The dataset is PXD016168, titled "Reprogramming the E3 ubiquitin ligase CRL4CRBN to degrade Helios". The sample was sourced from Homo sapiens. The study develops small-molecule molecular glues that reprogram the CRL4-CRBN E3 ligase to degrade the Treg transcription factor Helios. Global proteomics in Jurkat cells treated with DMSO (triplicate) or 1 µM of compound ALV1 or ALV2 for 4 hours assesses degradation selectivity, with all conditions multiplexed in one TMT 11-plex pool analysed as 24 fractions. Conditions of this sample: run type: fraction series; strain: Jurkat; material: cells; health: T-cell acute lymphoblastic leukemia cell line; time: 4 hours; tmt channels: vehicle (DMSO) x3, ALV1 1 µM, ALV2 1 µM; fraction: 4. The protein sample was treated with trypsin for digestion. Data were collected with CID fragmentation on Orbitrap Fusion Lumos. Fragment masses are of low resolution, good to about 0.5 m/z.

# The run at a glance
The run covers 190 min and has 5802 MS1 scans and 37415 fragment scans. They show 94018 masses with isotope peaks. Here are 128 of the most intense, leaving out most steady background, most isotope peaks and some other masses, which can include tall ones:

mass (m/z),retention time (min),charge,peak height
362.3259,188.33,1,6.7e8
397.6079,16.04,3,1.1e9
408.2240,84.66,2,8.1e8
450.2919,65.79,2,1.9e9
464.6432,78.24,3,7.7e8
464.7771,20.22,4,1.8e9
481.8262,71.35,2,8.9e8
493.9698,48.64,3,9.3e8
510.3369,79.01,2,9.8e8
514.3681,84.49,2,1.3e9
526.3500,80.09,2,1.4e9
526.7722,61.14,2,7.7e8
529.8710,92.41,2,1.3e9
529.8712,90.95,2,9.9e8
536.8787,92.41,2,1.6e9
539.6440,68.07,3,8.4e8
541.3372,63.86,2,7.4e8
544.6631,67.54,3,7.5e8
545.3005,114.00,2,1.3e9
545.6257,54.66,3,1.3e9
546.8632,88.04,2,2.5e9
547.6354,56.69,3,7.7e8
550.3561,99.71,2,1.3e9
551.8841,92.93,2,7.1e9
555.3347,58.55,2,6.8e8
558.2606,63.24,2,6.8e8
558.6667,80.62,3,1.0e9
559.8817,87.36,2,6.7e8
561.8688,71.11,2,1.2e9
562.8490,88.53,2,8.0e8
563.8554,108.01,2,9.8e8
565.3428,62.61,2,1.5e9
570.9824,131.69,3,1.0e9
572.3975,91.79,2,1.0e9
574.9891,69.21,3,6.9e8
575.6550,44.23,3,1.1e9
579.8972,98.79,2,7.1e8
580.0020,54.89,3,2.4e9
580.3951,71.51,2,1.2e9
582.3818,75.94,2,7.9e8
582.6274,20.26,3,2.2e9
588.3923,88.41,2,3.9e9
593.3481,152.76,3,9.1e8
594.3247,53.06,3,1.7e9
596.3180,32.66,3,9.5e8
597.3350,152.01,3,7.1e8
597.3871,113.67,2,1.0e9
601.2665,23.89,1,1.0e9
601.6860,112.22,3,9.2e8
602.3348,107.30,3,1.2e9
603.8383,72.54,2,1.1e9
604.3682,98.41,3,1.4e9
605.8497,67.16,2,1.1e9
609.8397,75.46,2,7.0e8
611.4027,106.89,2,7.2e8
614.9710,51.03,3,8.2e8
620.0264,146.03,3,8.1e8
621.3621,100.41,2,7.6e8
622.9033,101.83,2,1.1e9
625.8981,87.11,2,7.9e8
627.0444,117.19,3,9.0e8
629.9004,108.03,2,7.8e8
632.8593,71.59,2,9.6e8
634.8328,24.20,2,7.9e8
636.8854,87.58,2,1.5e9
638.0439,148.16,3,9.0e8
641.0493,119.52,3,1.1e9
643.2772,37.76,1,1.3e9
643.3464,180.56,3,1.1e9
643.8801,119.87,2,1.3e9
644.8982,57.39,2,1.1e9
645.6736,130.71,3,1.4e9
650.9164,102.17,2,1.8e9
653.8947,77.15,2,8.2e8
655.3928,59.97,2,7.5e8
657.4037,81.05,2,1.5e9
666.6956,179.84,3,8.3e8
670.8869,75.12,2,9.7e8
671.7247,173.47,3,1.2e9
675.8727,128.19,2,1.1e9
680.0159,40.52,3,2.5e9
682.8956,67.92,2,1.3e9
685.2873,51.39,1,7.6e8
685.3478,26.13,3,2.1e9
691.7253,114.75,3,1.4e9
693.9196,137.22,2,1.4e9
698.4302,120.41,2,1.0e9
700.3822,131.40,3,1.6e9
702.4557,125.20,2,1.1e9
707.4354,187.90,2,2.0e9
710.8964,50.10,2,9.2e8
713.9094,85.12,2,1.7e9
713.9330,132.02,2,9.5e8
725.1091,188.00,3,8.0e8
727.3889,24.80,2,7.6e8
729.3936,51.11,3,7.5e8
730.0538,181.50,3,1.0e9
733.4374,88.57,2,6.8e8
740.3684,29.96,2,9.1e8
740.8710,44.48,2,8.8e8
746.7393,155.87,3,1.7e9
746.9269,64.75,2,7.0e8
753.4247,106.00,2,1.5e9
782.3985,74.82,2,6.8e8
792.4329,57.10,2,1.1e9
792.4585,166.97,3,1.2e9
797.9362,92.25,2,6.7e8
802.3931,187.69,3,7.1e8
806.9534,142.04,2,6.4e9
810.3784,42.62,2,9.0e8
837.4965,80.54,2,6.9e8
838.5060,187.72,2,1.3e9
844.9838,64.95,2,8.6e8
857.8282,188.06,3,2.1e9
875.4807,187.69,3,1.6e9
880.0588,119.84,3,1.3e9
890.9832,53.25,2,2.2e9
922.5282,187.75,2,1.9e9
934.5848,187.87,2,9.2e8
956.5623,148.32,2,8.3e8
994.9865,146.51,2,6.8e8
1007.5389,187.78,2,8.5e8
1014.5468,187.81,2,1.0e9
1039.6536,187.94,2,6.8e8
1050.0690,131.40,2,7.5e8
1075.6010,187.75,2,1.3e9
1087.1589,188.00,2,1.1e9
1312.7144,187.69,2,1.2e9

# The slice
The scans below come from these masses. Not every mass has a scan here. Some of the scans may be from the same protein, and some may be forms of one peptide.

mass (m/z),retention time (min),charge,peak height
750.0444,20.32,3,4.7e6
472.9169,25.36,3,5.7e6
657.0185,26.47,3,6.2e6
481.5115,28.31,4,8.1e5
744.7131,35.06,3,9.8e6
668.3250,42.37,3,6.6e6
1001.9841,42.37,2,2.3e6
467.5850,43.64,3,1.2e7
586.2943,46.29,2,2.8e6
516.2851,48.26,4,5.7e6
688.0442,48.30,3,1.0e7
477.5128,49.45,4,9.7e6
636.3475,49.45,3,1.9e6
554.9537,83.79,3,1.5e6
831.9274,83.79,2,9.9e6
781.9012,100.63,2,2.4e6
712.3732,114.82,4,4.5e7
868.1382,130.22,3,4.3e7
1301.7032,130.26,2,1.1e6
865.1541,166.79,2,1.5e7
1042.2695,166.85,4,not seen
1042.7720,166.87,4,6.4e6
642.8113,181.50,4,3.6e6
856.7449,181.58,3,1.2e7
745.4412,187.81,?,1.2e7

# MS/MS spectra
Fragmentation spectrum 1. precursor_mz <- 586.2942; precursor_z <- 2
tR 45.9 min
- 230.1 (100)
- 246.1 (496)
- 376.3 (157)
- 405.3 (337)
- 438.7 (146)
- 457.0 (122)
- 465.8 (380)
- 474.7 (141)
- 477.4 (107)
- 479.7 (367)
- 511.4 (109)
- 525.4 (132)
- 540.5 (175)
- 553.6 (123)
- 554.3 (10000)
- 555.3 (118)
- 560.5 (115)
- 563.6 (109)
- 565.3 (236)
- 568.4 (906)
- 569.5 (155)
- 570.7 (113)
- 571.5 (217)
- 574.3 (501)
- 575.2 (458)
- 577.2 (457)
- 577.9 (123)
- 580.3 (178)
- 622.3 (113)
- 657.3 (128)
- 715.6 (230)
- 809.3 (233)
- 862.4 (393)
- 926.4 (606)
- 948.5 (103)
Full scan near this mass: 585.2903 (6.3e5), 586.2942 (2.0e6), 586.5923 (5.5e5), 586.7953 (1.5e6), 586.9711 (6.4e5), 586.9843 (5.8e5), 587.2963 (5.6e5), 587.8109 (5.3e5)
Likeliest peptide: (tmt)-LC(cam)FM(ox)EAR
Probability: 60%
From: KIF-binding protein (KIFBP, Q96EK5), if the peptide is right
Peak annotations:
mz,ion
246.1,y2
926.4,b5
577.2,precursor-18^2

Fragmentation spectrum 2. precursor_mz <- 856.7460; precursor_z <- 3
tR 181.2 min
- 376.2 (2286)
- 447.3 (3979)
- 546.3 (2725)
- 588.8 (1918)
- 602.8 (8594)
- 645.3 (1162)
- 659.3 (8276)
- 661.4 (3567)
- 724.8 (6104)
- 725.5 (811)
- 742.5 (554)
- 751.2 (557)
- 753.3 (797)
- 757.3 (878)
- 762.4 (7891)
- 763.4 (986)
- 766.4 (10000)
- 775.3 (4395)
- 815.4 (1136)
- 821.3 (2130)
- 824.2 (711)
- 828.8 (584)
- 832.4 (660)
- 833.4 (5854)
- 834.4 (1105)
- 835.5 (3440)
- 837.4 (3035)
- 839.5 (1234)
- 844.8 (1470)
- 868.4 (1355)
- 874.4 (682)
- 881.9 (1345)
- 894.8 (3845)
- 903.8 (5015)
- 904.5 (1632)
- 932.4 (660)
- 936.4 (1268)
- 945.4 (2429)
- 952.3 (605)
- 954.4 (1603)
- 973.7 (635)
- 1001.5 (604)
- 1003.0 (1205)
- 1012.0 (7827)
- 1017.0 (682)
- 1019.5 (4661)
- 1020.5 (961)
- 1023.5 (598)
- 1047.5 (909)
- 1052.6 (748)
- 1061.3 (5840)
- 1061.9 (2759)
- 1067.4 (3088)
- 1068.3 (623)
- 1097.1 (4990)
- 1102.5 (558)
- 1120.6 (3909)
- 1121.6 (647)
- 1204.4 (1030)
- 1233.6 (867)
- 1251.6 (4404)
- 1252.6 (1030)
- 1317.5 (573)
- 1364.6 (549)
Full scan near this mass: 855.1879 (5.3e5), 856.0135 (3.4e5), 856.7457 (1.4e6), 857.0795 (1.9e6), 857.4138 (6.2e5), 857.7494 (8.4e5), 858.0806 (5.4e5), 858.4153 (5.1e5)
Likeliest peptide: (tmt)-SEEMDMDHIMTWATDVAK(tmt)
Probability: 99%
From: Mitogen-activated protein kinase kinase kinase 20 (MAP3K20, Q9NYL2)
Peak annotations:
mz,ion
376.2,y1
447.3,y2
546.3,y3
661.4,y4
762.4,y5
833.4,y6
1019.5,y7
1120.6,y8
1251.6,y9
1364.6,y10
874.4,y13^2
932.4,y14^2
821.3,b5
952.3,b6
1067.4,b7
1204.4,b8
602.8,b8^2
1317.5,b9
659.3,b9^2
724.8,b10^2
775.3,b11^2
868.4,b12^2
903.8,b13^2
954.4,b14^2
1012.0,b15^2
1061.3,b16^2
1097.1,b17^2
815.4,y6-18
1001.5,y7-18
1102.5,y8-18
1233.6,y9-18
742.5,y11-18^2
766.4,b11-18^2
945.4,b14-18^2
1003.0,b15-18^2
1052.6,b16-18^2
763.4,y5 M+1
834.4,y6 M+1
1020.5,y7 M+1
1068.3,b7 M+1
1121.6,y8 M+1
1252.6,y9 M+1

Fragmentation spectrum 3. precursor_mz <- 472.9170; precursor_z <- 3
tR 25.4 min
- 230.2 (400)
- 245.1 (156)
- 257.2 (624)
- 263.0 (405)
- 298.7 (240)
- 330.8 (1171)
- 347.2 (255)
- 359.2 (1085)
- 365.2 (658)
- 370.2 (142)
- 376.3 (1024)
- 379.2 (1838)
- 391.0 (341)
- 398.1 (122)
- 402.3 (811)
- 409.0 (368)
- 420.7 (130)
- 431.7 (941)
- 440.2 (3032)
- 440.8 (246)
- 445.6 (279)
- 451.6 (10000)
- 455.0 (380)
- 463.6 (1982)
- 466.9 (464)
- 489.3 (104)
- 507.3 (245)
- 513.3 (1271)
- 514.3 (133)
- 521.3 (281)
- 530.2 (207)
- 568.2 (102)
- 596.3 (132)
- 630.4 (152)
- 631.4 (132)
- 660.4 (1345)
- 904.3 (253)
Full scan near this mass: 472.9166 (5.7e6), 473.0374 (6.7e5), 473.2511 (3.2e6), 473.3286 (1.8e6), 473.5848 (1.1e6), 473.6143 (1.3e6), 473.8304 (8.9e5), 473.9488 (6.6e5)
Likeliest peptide: (tmt)-EDWPM(ox)HK(tmt)
Probability: 99%
From: N-lysine methyltransferase SMYD2 (SMYD2, Q9NRG4)
Peak annotations:
mz,ion
376.3,y1
513.3,y2
257.2,y2^2
530.2,y6^2
359.2,b1
904.3,b5
330.8,y3^2 or b3^2
379.2,y4^2 or b4^2
660.4,y3 or b3
466.9,precursor-18^3
514.3,y2 M+1

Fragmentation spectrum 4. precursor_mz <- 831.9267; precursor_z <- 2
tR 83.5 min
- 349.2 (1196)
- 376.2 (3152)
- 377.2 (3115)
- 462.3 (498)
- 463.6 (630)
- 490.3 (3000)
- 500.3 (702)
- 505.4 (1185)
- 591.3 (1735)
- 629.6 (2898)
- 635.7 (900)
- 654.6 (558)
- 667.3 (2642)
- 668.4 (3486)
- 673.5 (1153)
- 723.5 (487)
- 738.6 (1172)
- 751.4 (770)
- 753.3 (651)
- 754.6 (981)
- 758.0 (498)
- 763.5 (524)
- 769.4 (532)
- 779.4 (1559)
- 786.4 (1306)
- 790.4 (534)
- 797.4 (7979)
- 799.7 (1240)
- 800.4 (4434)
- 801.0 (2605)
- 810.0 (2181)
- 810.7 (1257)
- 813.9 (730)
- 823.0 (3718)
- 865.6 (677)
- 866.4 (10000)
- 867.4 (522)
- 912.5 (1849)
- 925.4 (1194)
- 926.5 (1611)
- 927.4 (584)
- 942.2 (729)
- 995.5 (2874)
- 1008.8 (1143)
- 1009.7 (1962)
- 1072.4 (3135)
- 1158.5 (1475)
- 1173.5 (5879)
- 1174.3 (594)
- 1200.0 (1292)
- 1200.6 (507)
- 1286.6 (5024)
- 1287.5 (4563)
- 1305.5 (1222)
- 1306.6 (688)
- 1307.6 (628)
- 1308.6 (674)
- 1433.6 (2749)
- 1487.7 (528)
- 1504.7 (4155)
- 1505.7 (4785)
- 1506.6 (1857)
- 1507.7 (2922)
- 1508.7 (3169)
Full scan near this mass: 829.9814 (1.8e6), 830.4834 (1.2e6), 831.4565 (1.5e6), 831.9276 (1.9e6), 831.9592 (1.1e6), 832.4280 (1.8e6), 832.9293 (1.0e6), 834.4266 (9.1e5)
Likeliest peptide: (tmt)-FLTC(cam)DEYEK(tmt)
Probability: 99%
From: Inositol 1,4,5-trisphosphate-gated calcium channel ITPR2 (ITPR2, Q14571)
Peak annotations:
mz,ion
376.2,y1
505.4,y2
668.4,y3
797.4,y4
912.5,y5
1072.4,y6
1173.5,y7
1286.6,y8
490.3,b2
591.3,b3
751.4,b4
866.4,b5
995.5,b6
1158.5,b7
779.4,y4-18
349.2,a1
462.3,a2
823.0,precursor-18^2
867.4,b5 M+1
1174.3,y7 M+1

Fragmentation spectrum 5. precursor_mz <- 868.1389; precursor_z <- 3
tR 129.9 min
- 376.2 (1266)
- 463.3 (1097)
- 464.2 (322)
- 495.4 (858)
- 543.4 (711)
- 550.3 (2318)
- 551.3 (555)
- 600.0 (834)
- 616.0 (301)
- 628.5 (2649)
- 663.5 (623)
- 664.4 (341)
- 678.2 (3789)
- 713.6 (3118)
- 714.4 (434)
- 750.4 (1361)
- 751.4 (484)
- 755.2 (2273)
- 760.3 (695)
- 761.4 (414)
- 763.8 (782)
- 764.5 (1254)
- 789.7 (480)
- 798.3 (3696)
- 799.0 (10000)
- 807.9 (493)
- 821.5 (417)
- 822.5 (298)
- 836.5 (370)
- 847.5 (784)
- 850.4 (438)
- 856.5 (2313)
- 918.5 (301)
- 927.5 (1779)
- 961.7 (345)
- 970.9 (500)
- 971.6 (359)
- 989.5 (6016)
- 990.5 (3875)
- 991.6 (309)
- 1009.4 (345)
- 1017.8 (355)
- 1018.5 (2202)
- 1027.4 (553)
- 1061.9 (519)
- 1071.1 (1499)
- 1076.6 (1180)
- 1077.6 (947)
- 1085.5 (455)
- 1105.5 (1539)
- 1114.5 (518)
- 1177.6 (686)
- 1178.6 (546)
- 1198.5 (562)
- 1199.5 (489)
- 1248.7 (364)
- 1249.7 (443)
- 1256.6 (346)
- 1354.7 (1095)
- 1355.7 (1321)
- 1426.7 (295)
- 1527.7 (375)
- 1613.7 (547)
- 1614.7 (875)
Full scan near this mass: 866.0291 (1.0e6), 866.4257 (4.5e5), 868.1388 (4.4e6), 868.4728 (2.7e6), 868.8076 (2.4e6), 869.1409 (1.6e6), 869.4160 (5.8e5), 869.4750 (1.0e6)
Likeliest peptide: (tmt)-AEGDGTPEVLGVATSPAASLSSK(tmt)
Probability: 99%
From: Homeobox protein SIX6 (SIX6, O95475)
Peak annotations:
mz,ion
376.2,y1
463.3,y2
550.3,y3
663.5,y4
750.4,y5
821.5,y6
989.5,y8
495.4,y8^2
1076.6,y9
1177.6,y10
1248.7,y11
760.3,b6
1085.5,b9
1198.5,b10
600.0,b10^2
628.5,b11^2
1354.7,b12
678.2,b12^2
713.6,b13^2
763.8,b14^2
1613.7,b15
971.6,y8-18
798.3,b15-18^2
1105.5,b22-18^2 or b22-17^2
464.2,y2 M+1
551.3,y3 M+1
664.4,y4 M+1
751.4,y5 M+1
761.4,b6 M+1
990.5,y8 M+1
1077.6,y9 M+1
1178.6,y10 M+1
1199.5,b10 M+1

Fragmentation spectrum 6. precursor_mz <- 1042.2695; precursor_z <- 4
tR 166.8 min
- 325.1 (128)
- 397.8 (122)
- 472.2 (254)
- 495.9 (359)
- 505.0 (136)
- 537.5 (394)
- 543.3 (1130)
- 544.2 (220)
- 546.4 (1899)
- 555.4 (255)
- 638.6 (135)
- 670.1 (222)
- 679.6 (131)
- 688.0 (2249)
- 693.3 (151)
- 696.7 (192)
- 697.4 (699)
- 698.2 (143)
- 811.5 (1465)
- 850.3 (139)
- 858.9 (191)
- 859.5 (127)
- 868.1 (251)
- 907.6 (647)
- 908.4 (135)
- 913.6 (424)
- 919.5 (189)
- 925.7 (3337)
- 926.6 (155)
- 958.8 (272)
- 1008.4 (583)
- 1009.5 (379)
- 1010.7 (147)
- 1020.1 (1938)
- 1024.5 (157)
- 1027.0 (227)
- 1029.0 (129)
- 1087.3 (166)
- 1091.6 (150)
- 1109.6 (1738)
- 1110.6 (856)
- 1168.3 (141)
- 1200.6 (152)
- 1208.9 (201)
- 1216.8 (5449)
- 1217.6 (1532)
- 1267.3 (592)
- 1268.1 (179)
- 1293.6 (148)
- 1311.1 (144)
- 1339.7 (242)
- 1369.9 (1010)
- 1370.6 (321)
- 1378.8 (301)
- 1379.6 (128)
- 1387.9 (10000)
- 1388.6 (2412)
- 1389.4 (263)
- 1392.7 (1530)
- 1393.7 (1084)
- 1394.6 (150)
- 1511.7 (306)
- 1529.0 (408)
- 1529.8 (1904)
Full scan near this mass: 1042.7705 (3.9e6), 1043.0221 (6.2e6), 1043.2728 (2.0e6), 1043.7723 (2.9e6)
Likeliest peptide: (tmt)-EIAPGPLTTPSVPGSTPGPC(cam)FLC(cam)GSAPGTLHC(cam)PSC(cam)K(tmt)
Probability: 90%
From: E3 ubiquitin-protein ligase RNF31 (RNF31, Q96EP0)
Peak annotations:
mz,ion
1216.8,y20^2
811.5,y20^3
1267.3,y21^2
1387.9,y24^2
925.7,y24^3
1020.1,y27^3
1208.9,y33^3
472.2,b2
543.3,b3
697.4,b5
907.6,b7
1109.6,b9
555.4,b9^2
1392.7,b12
1378.8,y24-18^2
544.2,b3 M+1
698.2,b5 M+1
908.4,b7 M+1
1110.6,b9 M+1
1393.7,b12 M+1

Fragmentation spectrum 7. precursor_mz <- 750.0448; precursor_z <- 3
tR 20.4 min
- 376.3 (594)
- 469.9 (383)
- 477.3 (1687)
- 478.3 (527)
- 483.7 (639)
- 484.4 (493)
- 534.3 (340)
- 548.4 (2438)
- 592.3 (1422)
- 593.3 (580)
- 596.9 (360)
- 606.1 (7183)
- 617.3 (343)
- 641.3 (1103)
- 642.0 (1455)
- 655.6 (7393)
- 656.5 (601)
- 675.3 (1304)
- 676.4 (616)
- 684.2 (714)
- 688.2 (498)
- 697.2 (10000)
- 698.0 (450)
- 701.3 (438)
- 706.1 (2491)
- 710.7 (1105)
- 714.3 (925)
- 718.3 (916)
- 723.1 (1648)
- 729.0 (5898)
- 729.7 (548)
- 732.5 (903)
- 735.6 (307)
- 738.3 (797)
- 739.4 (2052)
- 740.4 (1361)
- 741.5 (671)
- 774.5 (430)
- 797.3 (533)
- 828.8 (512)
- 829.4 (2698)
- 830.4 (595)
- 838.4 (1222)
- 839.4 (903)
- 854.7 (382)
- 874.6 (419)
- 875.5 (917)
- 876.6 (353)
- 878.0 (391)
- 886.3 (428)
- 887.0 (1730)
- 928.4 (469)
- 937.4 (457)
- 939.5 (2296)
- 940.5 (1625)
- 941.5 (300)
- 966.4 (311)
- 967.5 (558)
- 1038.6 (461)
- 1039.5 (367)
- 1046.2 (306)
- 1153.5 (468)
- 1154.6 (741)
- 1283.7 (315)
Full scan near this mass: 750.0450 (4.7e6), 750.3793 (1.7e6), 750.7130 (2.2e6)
Likeliest peptide: (tmt)-QGSPTEHEDVTVM(ox)DTK(tmt)
Probability: 99%
From: Inositol 1,4,5-trisphosphate-gated calcium channel ITPR2 (ITPR2, Q14571)
Peak annotations:
mz,ion
376.3,y1
477.3,y2
592.3,y3
739.4,y4
838.4,y5
939.5,y6
1038.6,y7
1153.5,y8
642.0,y9^2
710.7,y10^2
829.4,b6
966.4,b7
483.7,b7^2
548.4,b8^2
606.1,b9^2
655.6,b10^2
706.1,b11^2
828.8,b13^2
886.3,b14^2
697.2,b11-18^2 or b11-17^2
478.3,y2 M+1
593.3,y3 M+1
830.4,b6 M+1
940.5,y6 M+1
1039.5,y7 M+1

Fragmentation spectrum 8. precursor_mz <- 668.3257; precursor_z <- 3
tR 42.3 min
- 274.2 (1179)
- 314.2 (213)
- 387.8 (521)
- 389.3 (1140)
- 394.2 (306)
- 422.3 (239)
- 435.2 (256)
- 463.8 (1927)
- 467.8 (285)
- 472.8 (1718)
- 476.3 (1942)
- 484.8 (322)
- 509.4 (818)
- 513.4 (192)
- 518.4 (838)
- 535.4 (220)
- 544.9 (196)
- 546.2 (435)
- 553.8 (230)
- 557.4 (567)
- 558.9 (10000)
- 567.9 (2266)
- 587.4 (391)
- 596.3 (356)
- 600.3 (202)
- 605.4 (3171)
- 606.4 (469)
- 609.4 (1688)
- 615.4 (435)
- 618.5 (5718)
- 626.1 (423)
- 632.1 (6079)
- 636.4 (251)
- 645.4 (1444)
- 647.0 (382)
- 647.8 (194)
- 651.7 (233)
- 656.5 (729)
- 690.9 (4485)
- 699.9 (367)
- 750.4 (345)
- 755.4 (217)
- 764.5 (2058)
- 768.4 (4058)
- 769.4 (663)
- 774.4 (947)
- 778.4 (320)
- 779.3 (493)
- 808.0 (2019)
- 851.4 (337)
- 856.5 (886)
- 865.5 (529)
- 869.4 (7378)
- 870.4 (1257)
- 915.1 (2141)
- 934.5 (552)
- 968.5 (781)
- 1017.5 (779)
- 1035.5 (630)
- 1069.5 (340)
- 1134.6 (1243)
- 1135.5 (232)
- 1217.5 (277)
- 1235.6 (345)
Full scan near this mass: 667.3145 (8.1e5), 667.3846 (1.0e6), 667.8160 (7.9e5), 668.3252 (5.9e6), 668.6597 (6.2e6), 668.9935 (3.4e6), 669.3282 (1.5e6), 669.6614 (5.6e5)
Likeliest peptide: (tmt)-SQTVEC(cam)TVTYESDVR
Probability: 99%
From: Mitogen-activated protein kinase kinase kinase 20 (MAP3K20, Q9NYL2)
Peak annotations:
mz,ion
274.2,y2
389.3,y3
476.3,y4
605.4,y5
768.4,y6
869.4,y7
435.2,y7^2
968.5,y8
484.8,y8^2
1069.5,y9
535.4,y9^2
615.4,y10^2
546.2,b3
645.4,b4
774.4,b5
934.5,b6
1035.5,b7
1134.6,b8
567.9,b8^2
1235.6,b9
618.5,b9^2
699.9,b10^2
764.5,b11^2
808.0,b12^2
865.5,b13^2
915.1,b14^2
587.4,y5-18
750.4,y6-18
851.4,y7-18
1017.5,b7-18
509.4,b7-18^2
558.9,b8-18^2
609.4,b9-18^2
690.9,b10-18^2
755.4,b11-18^2
856.5,b13-18^2
518.4,a3 or b7^2
769.4,y6 M+1
870.4,y7 M+1
1135.5,b8 M+1

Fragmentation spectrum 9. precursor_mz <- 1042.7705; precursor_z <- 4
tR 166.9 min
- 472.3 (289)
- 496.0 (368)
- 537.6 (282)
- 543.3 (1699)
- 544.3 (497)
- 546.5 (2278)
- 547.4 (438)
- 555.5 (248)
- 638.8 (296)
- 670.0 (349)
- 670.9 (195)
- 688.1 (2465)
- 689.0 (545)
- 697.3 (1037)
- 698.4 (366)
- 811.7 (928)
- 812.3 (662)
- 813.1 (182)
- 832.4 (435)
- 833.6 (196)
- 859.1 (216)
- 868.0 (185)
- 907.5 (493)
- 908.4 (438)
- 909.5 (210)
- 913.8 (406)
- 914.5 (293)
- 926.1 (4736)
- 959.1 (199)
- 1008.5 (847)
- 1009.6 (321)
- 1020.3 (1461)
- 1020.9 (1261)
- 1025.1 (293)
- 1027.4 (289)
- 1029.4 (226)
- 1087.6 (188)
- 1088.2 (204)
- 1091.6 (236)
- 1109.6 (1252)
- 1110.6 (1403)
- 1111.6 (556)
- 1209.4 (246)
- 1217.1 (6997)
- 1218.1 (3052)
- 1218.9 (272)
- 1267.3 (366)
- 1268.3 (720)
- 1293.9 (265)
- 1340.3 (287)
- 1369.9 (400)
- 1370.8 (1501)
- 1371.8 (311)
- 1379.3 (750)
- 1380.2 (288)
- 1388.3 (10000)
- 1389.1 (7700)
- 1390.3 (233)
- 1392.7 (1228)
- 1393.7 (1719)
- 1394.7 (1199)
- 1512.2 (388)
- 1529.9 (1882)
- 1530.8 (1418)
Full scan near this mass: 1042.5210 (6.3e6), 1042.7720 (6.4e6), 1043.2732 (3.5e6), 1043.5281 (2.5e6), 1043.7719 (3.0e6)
Likeliest peptide: (tmt)-EIAPGPLTTPSVPGSTPGPC(cam)FLC(cam)GSAPGTLHC(cam)PSC(cam)K(tmt) via the M+2 peak
Probability: 90%
From: E3 ubiquitin-protein ligase RNF31 (RNF31, Q96EP0)
Peak annotations:
mz,ion
811.7,y20^3
472.3,b2
543.3,b3
697.3,b5
907.5,b7
1008.5,b8
1109.6,b9
1392.7,b12
1091.6,b9-18
544.3,b3 M+1
698.4,b5 M+1
1009.6,b8 M+1

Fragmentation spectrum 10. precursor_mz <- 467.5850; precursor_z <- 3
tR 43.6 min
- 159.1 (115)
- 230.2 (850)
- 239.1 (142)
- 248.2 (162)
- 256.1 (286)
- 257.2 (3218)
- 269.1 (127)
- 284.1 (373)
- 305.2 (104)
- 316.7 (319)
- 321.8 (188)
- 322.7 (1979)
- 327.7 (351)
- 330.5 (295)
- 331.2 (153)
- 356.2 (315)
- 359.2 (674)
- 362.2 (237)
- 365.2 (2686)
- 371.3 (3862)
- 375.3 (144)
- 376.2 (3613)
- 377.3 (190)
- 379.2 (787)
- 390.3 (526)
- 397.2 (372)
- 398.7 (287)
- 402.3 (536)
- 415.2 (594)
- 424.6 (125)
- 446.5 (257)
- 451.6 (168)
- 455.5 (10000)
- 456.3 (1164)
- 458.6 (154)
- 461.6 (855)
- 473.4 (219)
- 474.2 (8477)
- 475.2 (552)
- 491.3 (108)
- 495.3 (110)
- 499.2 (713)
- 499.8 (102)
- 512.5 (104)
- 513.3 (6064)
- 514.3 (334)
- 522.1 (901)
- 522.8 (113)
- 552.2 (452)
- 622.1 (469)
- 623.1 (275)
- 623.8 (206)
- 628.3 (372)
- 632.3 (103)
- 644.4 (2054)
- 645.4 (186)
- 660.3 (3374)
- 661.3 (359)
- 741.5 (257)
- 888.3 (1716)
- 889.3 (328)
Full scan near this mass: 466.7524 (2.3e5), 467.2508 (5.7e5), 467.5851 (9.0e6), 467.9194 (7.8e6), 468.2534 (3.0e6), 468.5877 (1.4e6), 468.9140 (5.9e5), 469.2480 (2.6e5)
Compared with scan 3, this peptide measures about 16.00 Da lighter. The peaks in common include that scan's y1, y2 and y2^2. Moved by the same mass, divided by the ion's charge: that scan's b5 to 888.3, y6^2 to 522.1.
Likeliest peptide: (tmt)-EDWPMHK(tmt)
Probability: 99%
From: N-lysine methyltransferase SMYD2 (SMYD2, Q9NRG4)
Peak annotations:
mz,ion
376.2,y1
513.3,y2
257.2,y2^2
644.4,y3
322.7,y3^2
741.5,y4
371.3,y4^2
522.1,y6^2
474.2,b2
660.3,b3
379.2,b4^2
888.3,b5
456.3,b2-18
461.6,precursor-18^3
377.3,y1 M+1
475.2,b2 M+1
514.3,y2 M+1
645.4,y3 M+1
661.3,b3 M+1
889.3,b5 M+1

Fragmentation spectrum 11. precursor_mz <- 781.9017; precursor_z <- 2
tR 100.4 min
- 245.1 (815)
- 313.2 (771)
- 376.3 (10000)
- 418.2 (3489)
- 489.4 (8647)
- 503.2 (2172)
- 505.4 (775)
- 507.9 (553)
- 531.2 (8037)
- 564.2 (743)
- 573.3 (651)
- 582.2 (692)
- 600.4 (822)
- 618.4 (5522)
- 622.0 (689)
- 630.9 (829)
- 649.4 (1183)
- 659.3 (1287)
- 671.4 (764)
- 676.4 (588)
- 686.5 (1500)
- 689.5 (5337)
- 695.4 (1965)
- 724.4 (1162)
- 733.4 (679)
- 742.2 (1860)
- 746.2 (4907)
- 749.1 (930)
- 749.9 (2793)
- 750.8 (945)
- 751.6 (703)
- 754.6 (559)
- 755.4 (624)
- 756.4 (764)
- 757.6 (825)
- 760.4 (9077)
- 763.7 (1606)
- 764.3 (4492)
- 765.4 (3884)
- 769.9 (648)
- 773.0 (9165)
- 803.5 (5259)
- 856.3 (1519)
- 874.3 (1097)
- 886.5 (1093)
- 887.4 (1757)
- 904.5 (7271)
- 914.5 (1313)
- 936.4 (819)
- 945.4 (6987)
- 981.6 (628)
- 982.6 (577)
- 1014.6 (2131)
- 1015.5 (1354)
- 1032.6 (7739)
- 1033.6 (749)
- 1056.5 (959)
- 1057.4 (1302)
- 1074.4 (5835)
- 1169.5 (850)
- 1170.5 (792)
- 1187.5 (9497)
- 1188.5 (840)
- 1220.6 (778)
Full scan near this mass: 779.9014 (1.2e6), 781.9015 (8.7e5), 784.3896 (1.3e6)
Likeliest peptide: (ac)-MEDIQTNAELK(tmt)
Probability: 99%
From: Zinc finger protein Aiolos (IKZF3, Q9UKT9)
Peak annotations:
mz,ion
376.3,y1
489.4,y2
618.4,y3
689.5,y4
803.5,y5
904.5,y6
1032.6,y7
573.3,y8^2
630.9,y9^2
695.4,y10^2
418.2,b3
531.2,b4
659.3,b5
760.4,b6
874.3,b7
945.4,b8
1074.4,b9
1187.5,b10
600.4,y3-18
671.4,y4-18
886.5,y6-18
1014.6,y7-18
507.9,y7-18^2
622.0,y9-18^2
686.5,y10-18^2
742.2,b6-18
856.3,b7-18
1056.5,b9-18
1057.4,b9-17
1169.5,b10-18
503.2,a4
773.0,precursor-18^2
1033.6,y7 M+1
1188.5,b10 M+1

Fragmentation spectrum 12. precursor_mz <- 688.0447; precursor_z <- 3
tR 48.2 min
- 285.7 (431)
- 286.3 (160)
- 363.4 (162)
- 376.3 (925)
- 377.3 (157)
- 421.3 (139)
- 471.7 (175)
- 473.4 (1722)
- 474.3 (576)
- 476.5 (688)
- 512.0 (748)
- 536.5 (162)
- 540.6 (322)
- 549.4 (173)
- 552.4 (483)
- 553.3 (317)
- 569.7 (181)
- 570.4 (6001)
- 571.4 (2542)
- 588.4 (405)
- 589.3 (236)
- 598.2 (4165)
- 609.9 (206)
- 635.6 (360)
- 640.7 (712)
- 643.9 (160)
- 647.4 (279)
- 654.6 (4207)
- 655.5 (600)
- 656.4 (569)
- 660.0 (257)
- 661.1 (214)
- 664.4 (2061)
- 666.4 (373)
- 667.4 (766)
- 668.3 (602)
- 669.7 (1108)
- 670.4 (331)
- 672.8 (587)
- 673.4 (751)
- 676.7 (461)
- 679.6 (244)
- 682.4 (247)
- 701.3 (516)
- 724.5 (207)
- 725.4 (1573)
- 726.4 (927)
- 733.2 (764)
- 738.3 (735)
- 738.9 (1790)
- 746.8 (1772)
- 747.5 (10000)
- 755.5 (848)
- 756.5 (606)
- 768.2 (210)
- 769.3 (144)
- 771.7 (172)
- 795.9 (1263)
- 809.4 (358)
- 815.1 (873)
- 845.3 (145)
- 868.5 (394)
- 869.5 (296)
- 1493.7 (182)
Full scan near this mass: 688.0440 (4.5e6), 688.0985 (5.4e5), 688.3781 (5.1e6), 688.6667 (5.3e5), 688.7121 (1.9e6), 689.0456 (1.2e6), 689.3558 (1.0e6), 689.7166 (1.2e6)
Likeliest peptide: (tmt)-C(cam)VVHPEAGDLANPPK(tmt)
Probability: 99%
From: Inositol 1,4,5-trisphosphate-gated calcium channel ITPR2 (ITPR2, Q14571)
Peak annotations:
mz,ion
376.3,y1
473.4,y2
570.4,y3
755.5,y5
868.5,y6
669.7,y11^2
588.4,b3
725.4,b4
476.5,b6^2
540.6,b8^2
598.2,b9^2
654.6,b10^2
746.8,b12^2
795.9,b13^2
552.4,y3-18
666.4,y4-18
667.4,y4-17
377.3,y1 M+1
474.3,y2 M+1
571.4,y3 M+1
726.4,b4 M+1

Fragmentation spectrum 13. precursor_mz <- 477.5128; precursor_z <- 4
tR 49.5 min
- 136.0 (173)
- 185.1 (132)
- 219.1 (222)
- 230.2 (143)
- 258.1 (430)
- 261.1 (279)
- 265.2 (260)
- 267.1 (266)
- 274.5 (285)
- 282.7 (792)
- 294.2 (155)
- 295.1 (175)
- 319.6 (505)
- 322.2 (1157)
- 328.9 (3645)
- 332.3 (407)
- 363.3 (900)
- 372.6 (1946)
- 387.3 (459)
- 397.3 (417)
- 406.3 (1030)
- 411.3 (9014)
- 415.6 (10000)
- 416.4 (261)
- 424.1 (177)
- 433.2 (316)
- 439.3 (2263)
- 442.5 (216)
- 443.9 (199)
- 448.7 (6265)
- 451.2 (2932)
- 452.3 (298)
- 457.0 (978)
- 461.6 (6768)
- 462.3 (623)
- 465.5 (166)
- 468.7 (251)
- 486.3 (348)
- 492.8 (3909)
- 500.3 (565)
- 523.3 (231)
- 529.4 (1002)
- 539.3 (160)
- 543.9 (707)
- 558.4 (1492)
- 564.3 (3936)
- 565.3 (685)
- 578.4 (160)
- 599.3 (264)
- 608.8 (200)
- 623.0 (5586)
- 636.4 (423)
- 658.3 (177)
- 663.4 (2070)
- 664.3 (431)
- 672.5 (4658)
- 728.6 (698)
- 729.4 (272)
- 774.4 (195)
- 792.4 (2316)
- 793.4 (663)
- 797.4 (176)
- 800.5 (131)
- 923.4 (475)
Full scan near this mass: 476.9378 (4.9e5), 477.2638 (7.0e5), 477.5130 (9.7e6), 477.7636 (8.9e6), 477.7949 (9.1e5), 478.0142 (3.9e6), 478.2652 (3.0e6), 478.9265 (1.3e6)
Likeliest peptide: (tmt)-K(tmt)PHYMEVLEM(ox)R
Probability: 99%
From: DNA-directed RNA polymerase II subunit GRINL1A (POLR2M, P0CAP2)
Peak annotations:
mz,ion
322.2,y2
451.2,y3
564.3,y4
282.7,y4^2
663.4,y5
332.3,y5^2
792.4,y6
923.4,y7
462.3,y7^2
543.9,y8^2
411.3,b3^2
492.8,b4^2
558.4,b5^2
372.6,b5^3
623.0,b6^2
415.6,b6^3
672.5,b7^2
448.7,b7^3
529.4,b9^3
433.2,y3-18
452.3,y3 M+1
565.3,y4 M+1
664.3,y5 M+1

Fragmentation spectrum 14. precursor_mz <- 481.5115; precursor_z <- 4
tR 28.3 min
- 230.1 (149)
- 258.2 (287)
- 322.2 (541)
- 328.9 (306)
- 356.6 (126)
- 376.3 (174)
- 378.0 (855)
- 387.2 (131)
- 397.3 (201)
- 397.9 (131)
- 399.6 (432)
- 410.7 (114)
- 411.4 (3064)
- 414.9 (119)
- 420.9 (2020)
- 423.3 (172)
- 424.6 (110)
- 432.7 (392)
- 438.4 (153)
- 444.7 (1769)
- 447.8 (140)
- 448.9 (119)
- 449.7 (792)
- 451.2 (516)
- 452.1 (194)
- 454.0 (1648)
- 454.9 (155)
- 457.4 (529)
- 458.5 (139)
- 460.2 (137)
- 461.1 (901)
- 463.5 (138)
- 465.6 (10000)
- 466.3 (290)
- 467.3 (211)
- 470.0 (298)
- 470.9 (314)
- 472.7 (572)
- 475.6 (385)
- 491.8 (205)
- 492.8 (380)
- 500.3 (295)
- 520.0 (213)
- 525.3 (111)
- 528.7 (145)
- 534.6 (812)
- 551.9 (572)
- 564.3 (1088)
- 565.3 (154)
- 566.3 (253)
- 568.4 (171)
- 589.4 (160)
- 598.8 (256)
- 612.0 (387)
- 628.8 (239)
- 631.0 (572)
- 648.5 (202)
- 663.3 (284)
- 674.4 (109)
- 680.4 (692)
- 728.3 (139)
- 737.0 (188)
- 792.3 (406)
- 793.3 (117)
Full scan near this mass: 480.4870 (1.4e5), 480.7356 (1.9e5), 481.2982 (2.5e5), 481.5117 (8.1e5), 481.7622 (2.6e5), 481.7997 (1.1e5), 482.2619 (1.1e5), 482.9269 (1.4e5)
Compared with scan 13, the neutral mass is about 15.99 Da heavier. Recurring here: scan 13's b3^2, y2, y3, y4, y5 and y6. Moved by the same mass, divided by the ion's charge: scan 13's b5^2 to 566.3, b5^3 to 378.0, b6^2 to 631.0, b6^3 to 420.9, b7^2 to 680.4.
Likeliest peptide: (tmt)-K(tmt)PHYM(ox)EVLEM(ox)R
Probability: 99%
From: DNA-directed RNA polymerase II subunit GRINL1A (POLR2M, P0CAP2)
Peak annotations:
mz,ion
322.2,y2
451.2,y3
564.3,y4
663.3,y5
792.3,y6
551.9,y8^2
411.4,b3^2
566.3,b5^2
378.0,b5^3
631.0,b6^2
420.9,b6^3
680.4,b7^2
454.0,b7^3
534.6,b9^3
461.1,y7-18^2
452.1,y3 M+1
565.3,y4 M+1
793.3,y6 M+1

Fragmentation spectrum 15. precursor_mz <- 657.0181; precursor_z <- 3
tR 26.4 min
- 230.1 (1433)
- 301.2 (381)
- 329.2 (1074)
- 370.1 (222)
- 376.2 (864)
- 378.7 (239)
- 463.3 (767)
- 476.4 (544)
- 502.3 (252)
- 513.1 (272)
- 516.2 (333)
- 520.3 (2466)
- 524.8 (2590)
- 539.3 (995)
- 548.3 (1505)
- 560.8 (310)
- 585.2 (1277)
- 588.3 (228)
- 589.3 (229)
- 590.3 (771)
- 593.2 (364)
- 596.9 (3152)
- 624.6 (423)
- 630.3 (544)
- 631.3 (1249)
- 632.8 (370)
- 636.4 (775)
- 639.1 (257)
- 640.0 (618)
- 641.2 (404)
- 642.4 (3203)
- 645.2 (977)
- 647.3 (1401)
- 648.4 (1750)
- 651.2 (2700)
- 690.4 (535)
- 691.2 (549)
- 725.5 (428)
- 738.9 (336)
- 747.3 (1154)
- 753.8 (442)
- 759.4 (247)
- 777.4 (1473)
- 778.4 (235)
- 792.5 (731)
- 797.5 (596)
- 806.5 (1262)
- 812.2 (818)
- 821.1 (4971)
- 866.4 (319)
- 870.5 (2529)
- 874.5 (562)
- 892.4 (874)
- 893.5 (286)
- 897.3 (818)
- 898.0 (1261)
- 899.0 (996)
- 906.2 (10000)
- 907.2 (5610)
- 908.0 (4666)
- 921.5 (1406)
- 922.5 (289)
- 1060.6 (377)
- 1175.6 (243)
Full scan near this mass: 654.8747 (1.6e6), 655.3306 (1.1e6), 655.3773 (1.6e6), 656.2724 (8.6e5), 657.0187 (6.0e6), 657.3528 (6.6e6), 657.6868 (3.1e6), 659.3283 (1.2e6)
Likeliest peptide: (tmt)-VFNTTERDEQGSK(tmt)
Probability: 99%
From: Inositol 1,4,5-trisphosphate-gated calcium channel ITPR2 (ITPR2, Q14571)
Peak annotations:
mz,ion
376.2,y1
463.3,y2
520.3,y3
648.4,y4
777.4,y5
892.4,y6
524.8,y7^2
589.3,y8^2
640.0,y9^2
690.4,y10^2
747.3,y11^2
821.1,y12^2
329.2,b1
476.4,b2
590.3,b3
691.2,b4
792.5,b5
921.5,b6
539.3,b7^2
596.9,b8^2
725.5,b10^2
753.8,b11^2
797.5,b12^2
502.3,y3-18
759.4,y5-18
1175.6,b8-17
301.2,a1
651.2,precursor-18^3
778.4,y5 M+1
893.5,y6 M+1
922.5,b6 M+1

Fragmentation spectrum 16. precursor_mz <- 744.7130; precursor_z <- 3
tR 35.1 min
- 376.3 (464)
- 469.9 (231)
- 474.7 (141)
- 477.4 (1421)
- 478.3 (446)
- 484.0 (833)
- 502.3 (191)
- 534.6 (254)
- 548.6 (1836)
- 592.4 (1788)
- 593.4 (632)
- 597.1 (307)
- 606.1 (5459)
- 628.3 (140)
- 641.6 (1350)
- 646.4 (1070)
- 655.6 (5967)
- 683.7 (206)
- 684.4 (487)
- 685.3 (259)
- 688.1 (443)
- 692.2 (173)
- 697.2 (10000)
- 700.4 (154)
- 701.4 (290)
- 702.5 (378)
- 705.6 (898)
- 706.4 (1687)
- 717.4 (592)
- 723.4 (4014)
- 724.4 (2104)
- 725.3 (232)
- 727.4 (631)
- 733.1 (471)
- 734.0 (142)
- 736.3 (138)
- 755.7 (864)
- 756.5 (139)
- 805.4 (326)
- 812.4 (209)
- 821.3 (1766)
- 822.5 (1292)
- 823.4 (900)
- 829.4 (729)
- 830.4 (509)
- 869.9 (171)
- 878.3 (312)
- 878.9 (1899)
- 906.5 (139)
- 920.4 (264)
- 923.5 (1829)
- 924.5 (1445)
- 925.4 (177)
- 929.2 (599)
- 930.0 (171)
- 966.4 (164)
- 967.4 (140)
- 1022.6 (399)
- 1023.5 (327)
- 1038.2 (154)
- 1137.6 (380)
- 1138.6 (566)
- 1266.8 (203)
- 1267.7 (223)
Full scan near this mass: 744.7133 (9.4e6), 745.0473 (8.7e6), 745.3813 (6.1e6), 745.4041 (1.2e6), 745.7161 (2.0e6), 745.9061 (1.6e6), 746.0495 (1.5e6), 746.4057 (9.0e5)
Against scan 7, the neutral mass is about 16.00 Da lighter. The peaks in common include that scan's b7^2, b8^2, b9^2, b10^2, b11^2, y1, y2 and y3. Moved by the same mass: that scan's y4 to 723.4, y5 to 822.5, y6 to 923.5, y7 to 1022.6, y8 to 1137.6.
Likeliest peptide: (tmt)-QGSPTEHEDVTVMDTK(tmt)
Probability: 99%
From: Inositol 1,4,5-trisphosphate-gated calcium channel ITPR2 (ITPR2, Q14571)
Peak annotations:
mz,ion
376.3,y1
477.4,y2
592.4,y3
723.4,y4
822.5,y5
923.5,y6
1022.6,y7
1137.6,y8
1266.8,y9
702.5,y10^2
502.3,b3
700.4,b5
829.4,b6
484.0,b7^2
548.6,b8^2
606.1,b9^2
655.6,b10^2
705.6,b11^2
755.7,b12^2
821.3,b13^2
805.4,y5-17
646.4,b10-18^2
478.3,y2 M+1
593.4,y3 M+1
724.4,y4 M+1
1023.5,y7 M+1

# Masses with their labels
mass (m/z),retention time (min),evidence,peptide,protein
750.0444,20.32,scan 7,(tmt)-QGSPTEHEDVTVM(ox)DTK(tmt),ITPR2
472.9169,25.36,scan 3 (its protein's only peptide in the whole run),(tmt)-EDWPM(ox)HK(tmt),SMYD2 (rests on one peptide)
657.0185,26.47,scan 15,(tmt)-VFNTTERDEQGSK(tmt),ITPR2
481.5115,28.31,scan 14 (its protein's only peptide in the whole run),(tmt)-K(tmt)PHYM(ox)EVLEM(ox)R,POLR2M (rests on one peptide)
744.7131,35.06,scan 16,(tmt)-QGSPTEHEDVTVMDTK(tmt),ITPR2
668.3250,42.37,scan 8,(tmt)-SQTVEC(cam)TVTYESDVR,MAP3K20
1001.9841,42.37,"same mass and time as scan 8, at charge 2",(tmt)-SQTVEC(cam)TVTYESDVR,MAP3K20
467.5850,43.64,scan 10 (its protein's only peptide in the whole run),(tmt)-EDWPMHK(tmt),SMYD2 (rests on one peptide)
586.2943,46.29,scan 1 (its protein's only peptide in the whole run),(tmt)-LC(cam)FM(ox)EAR (uncertain),"KIFBP, if the peptide is right (rests on one peptide)"
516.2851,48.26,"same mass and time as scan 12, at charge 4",(tmt)-C(cam)VVHPEAGDLANPPK(tmt),ITPR2
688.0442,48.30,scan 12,(tmt)-C(cam)VVHPEAGDLANPPK(tmt),ITPR2
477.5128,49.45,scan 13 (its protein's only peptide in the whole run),(tmt)-K(tmt)PHYMEVLEM(ox)R,POLR2M (rests on one peptide)
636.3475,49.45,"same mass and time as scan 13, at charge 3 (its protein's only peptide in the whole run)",(tmt)-K(tmt)PHYMEVLEM(ox)R,POLR2M (rests on one peptide)
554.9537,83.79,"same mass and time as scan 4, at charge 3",(tmt)-FLTC(cam)DEYEK(tmt),ITPR2
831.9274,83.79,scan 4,(tmt)-FLTC(cam)DEYEK(tmt),ITPR2
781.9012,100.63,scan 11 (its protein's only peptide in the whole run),(ac)-MEDIQTNAELK(tmt),IKZF3 (rests on one peptide)
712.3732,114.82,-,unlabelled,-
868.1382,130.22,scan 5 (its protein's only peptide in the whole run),(tmt)-AEGDGTPEVLGVATSPAASLSSK(tmt),SIX6 (rests on one peptide)
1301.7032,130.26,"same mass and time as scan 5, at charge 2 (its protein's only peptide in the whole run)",(tmt)-AEGDGTPEVLGVATSPAASLSSK(tmt),SIX6 (rests on one peptide)
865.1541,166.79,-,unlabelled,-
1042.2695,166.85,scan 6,(tmt)-EIAPGPLTTPSVPGSTPGPC(cam)FLC(cam)GSAPGTLHC(cam)PSC(cam)K(tmt),RNF31
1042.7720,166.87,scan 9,(tmt)-EIAPGPLTTPSVPGSTPGPC(cam)FLC(cam)GSAPGTLHC(cam)PSC(cam)K(tmt) via the M+2 peak,RNF31
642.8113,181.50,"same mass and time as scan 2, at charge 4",(tmt)-SEEMDMDHIMTWATDVAK(tmt),MAP3K20
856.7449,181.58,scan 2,(tmt)-SEEMDMDHIMTWATDVAK(tmt),MAP3K20
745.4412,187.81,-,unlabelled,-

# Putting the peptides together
- Scans 2 and 8: 2 peptides of Mitogen-activated protein kinase kinase kinase 20 (MAP3K20, Q9NYL2). These scans cover residues 99-116 and 507-521 of its 800 residues.
- Scans 4, 7, 12, 15 and 16: 4 peptides of Inositol 1,4,5-trisphosphate-gated calcium channel ITPR2 (ITPR2, Q14571). These scans cover residues 37-51, 250-258, 955-970 and 2180-2192 of its 2701 residues.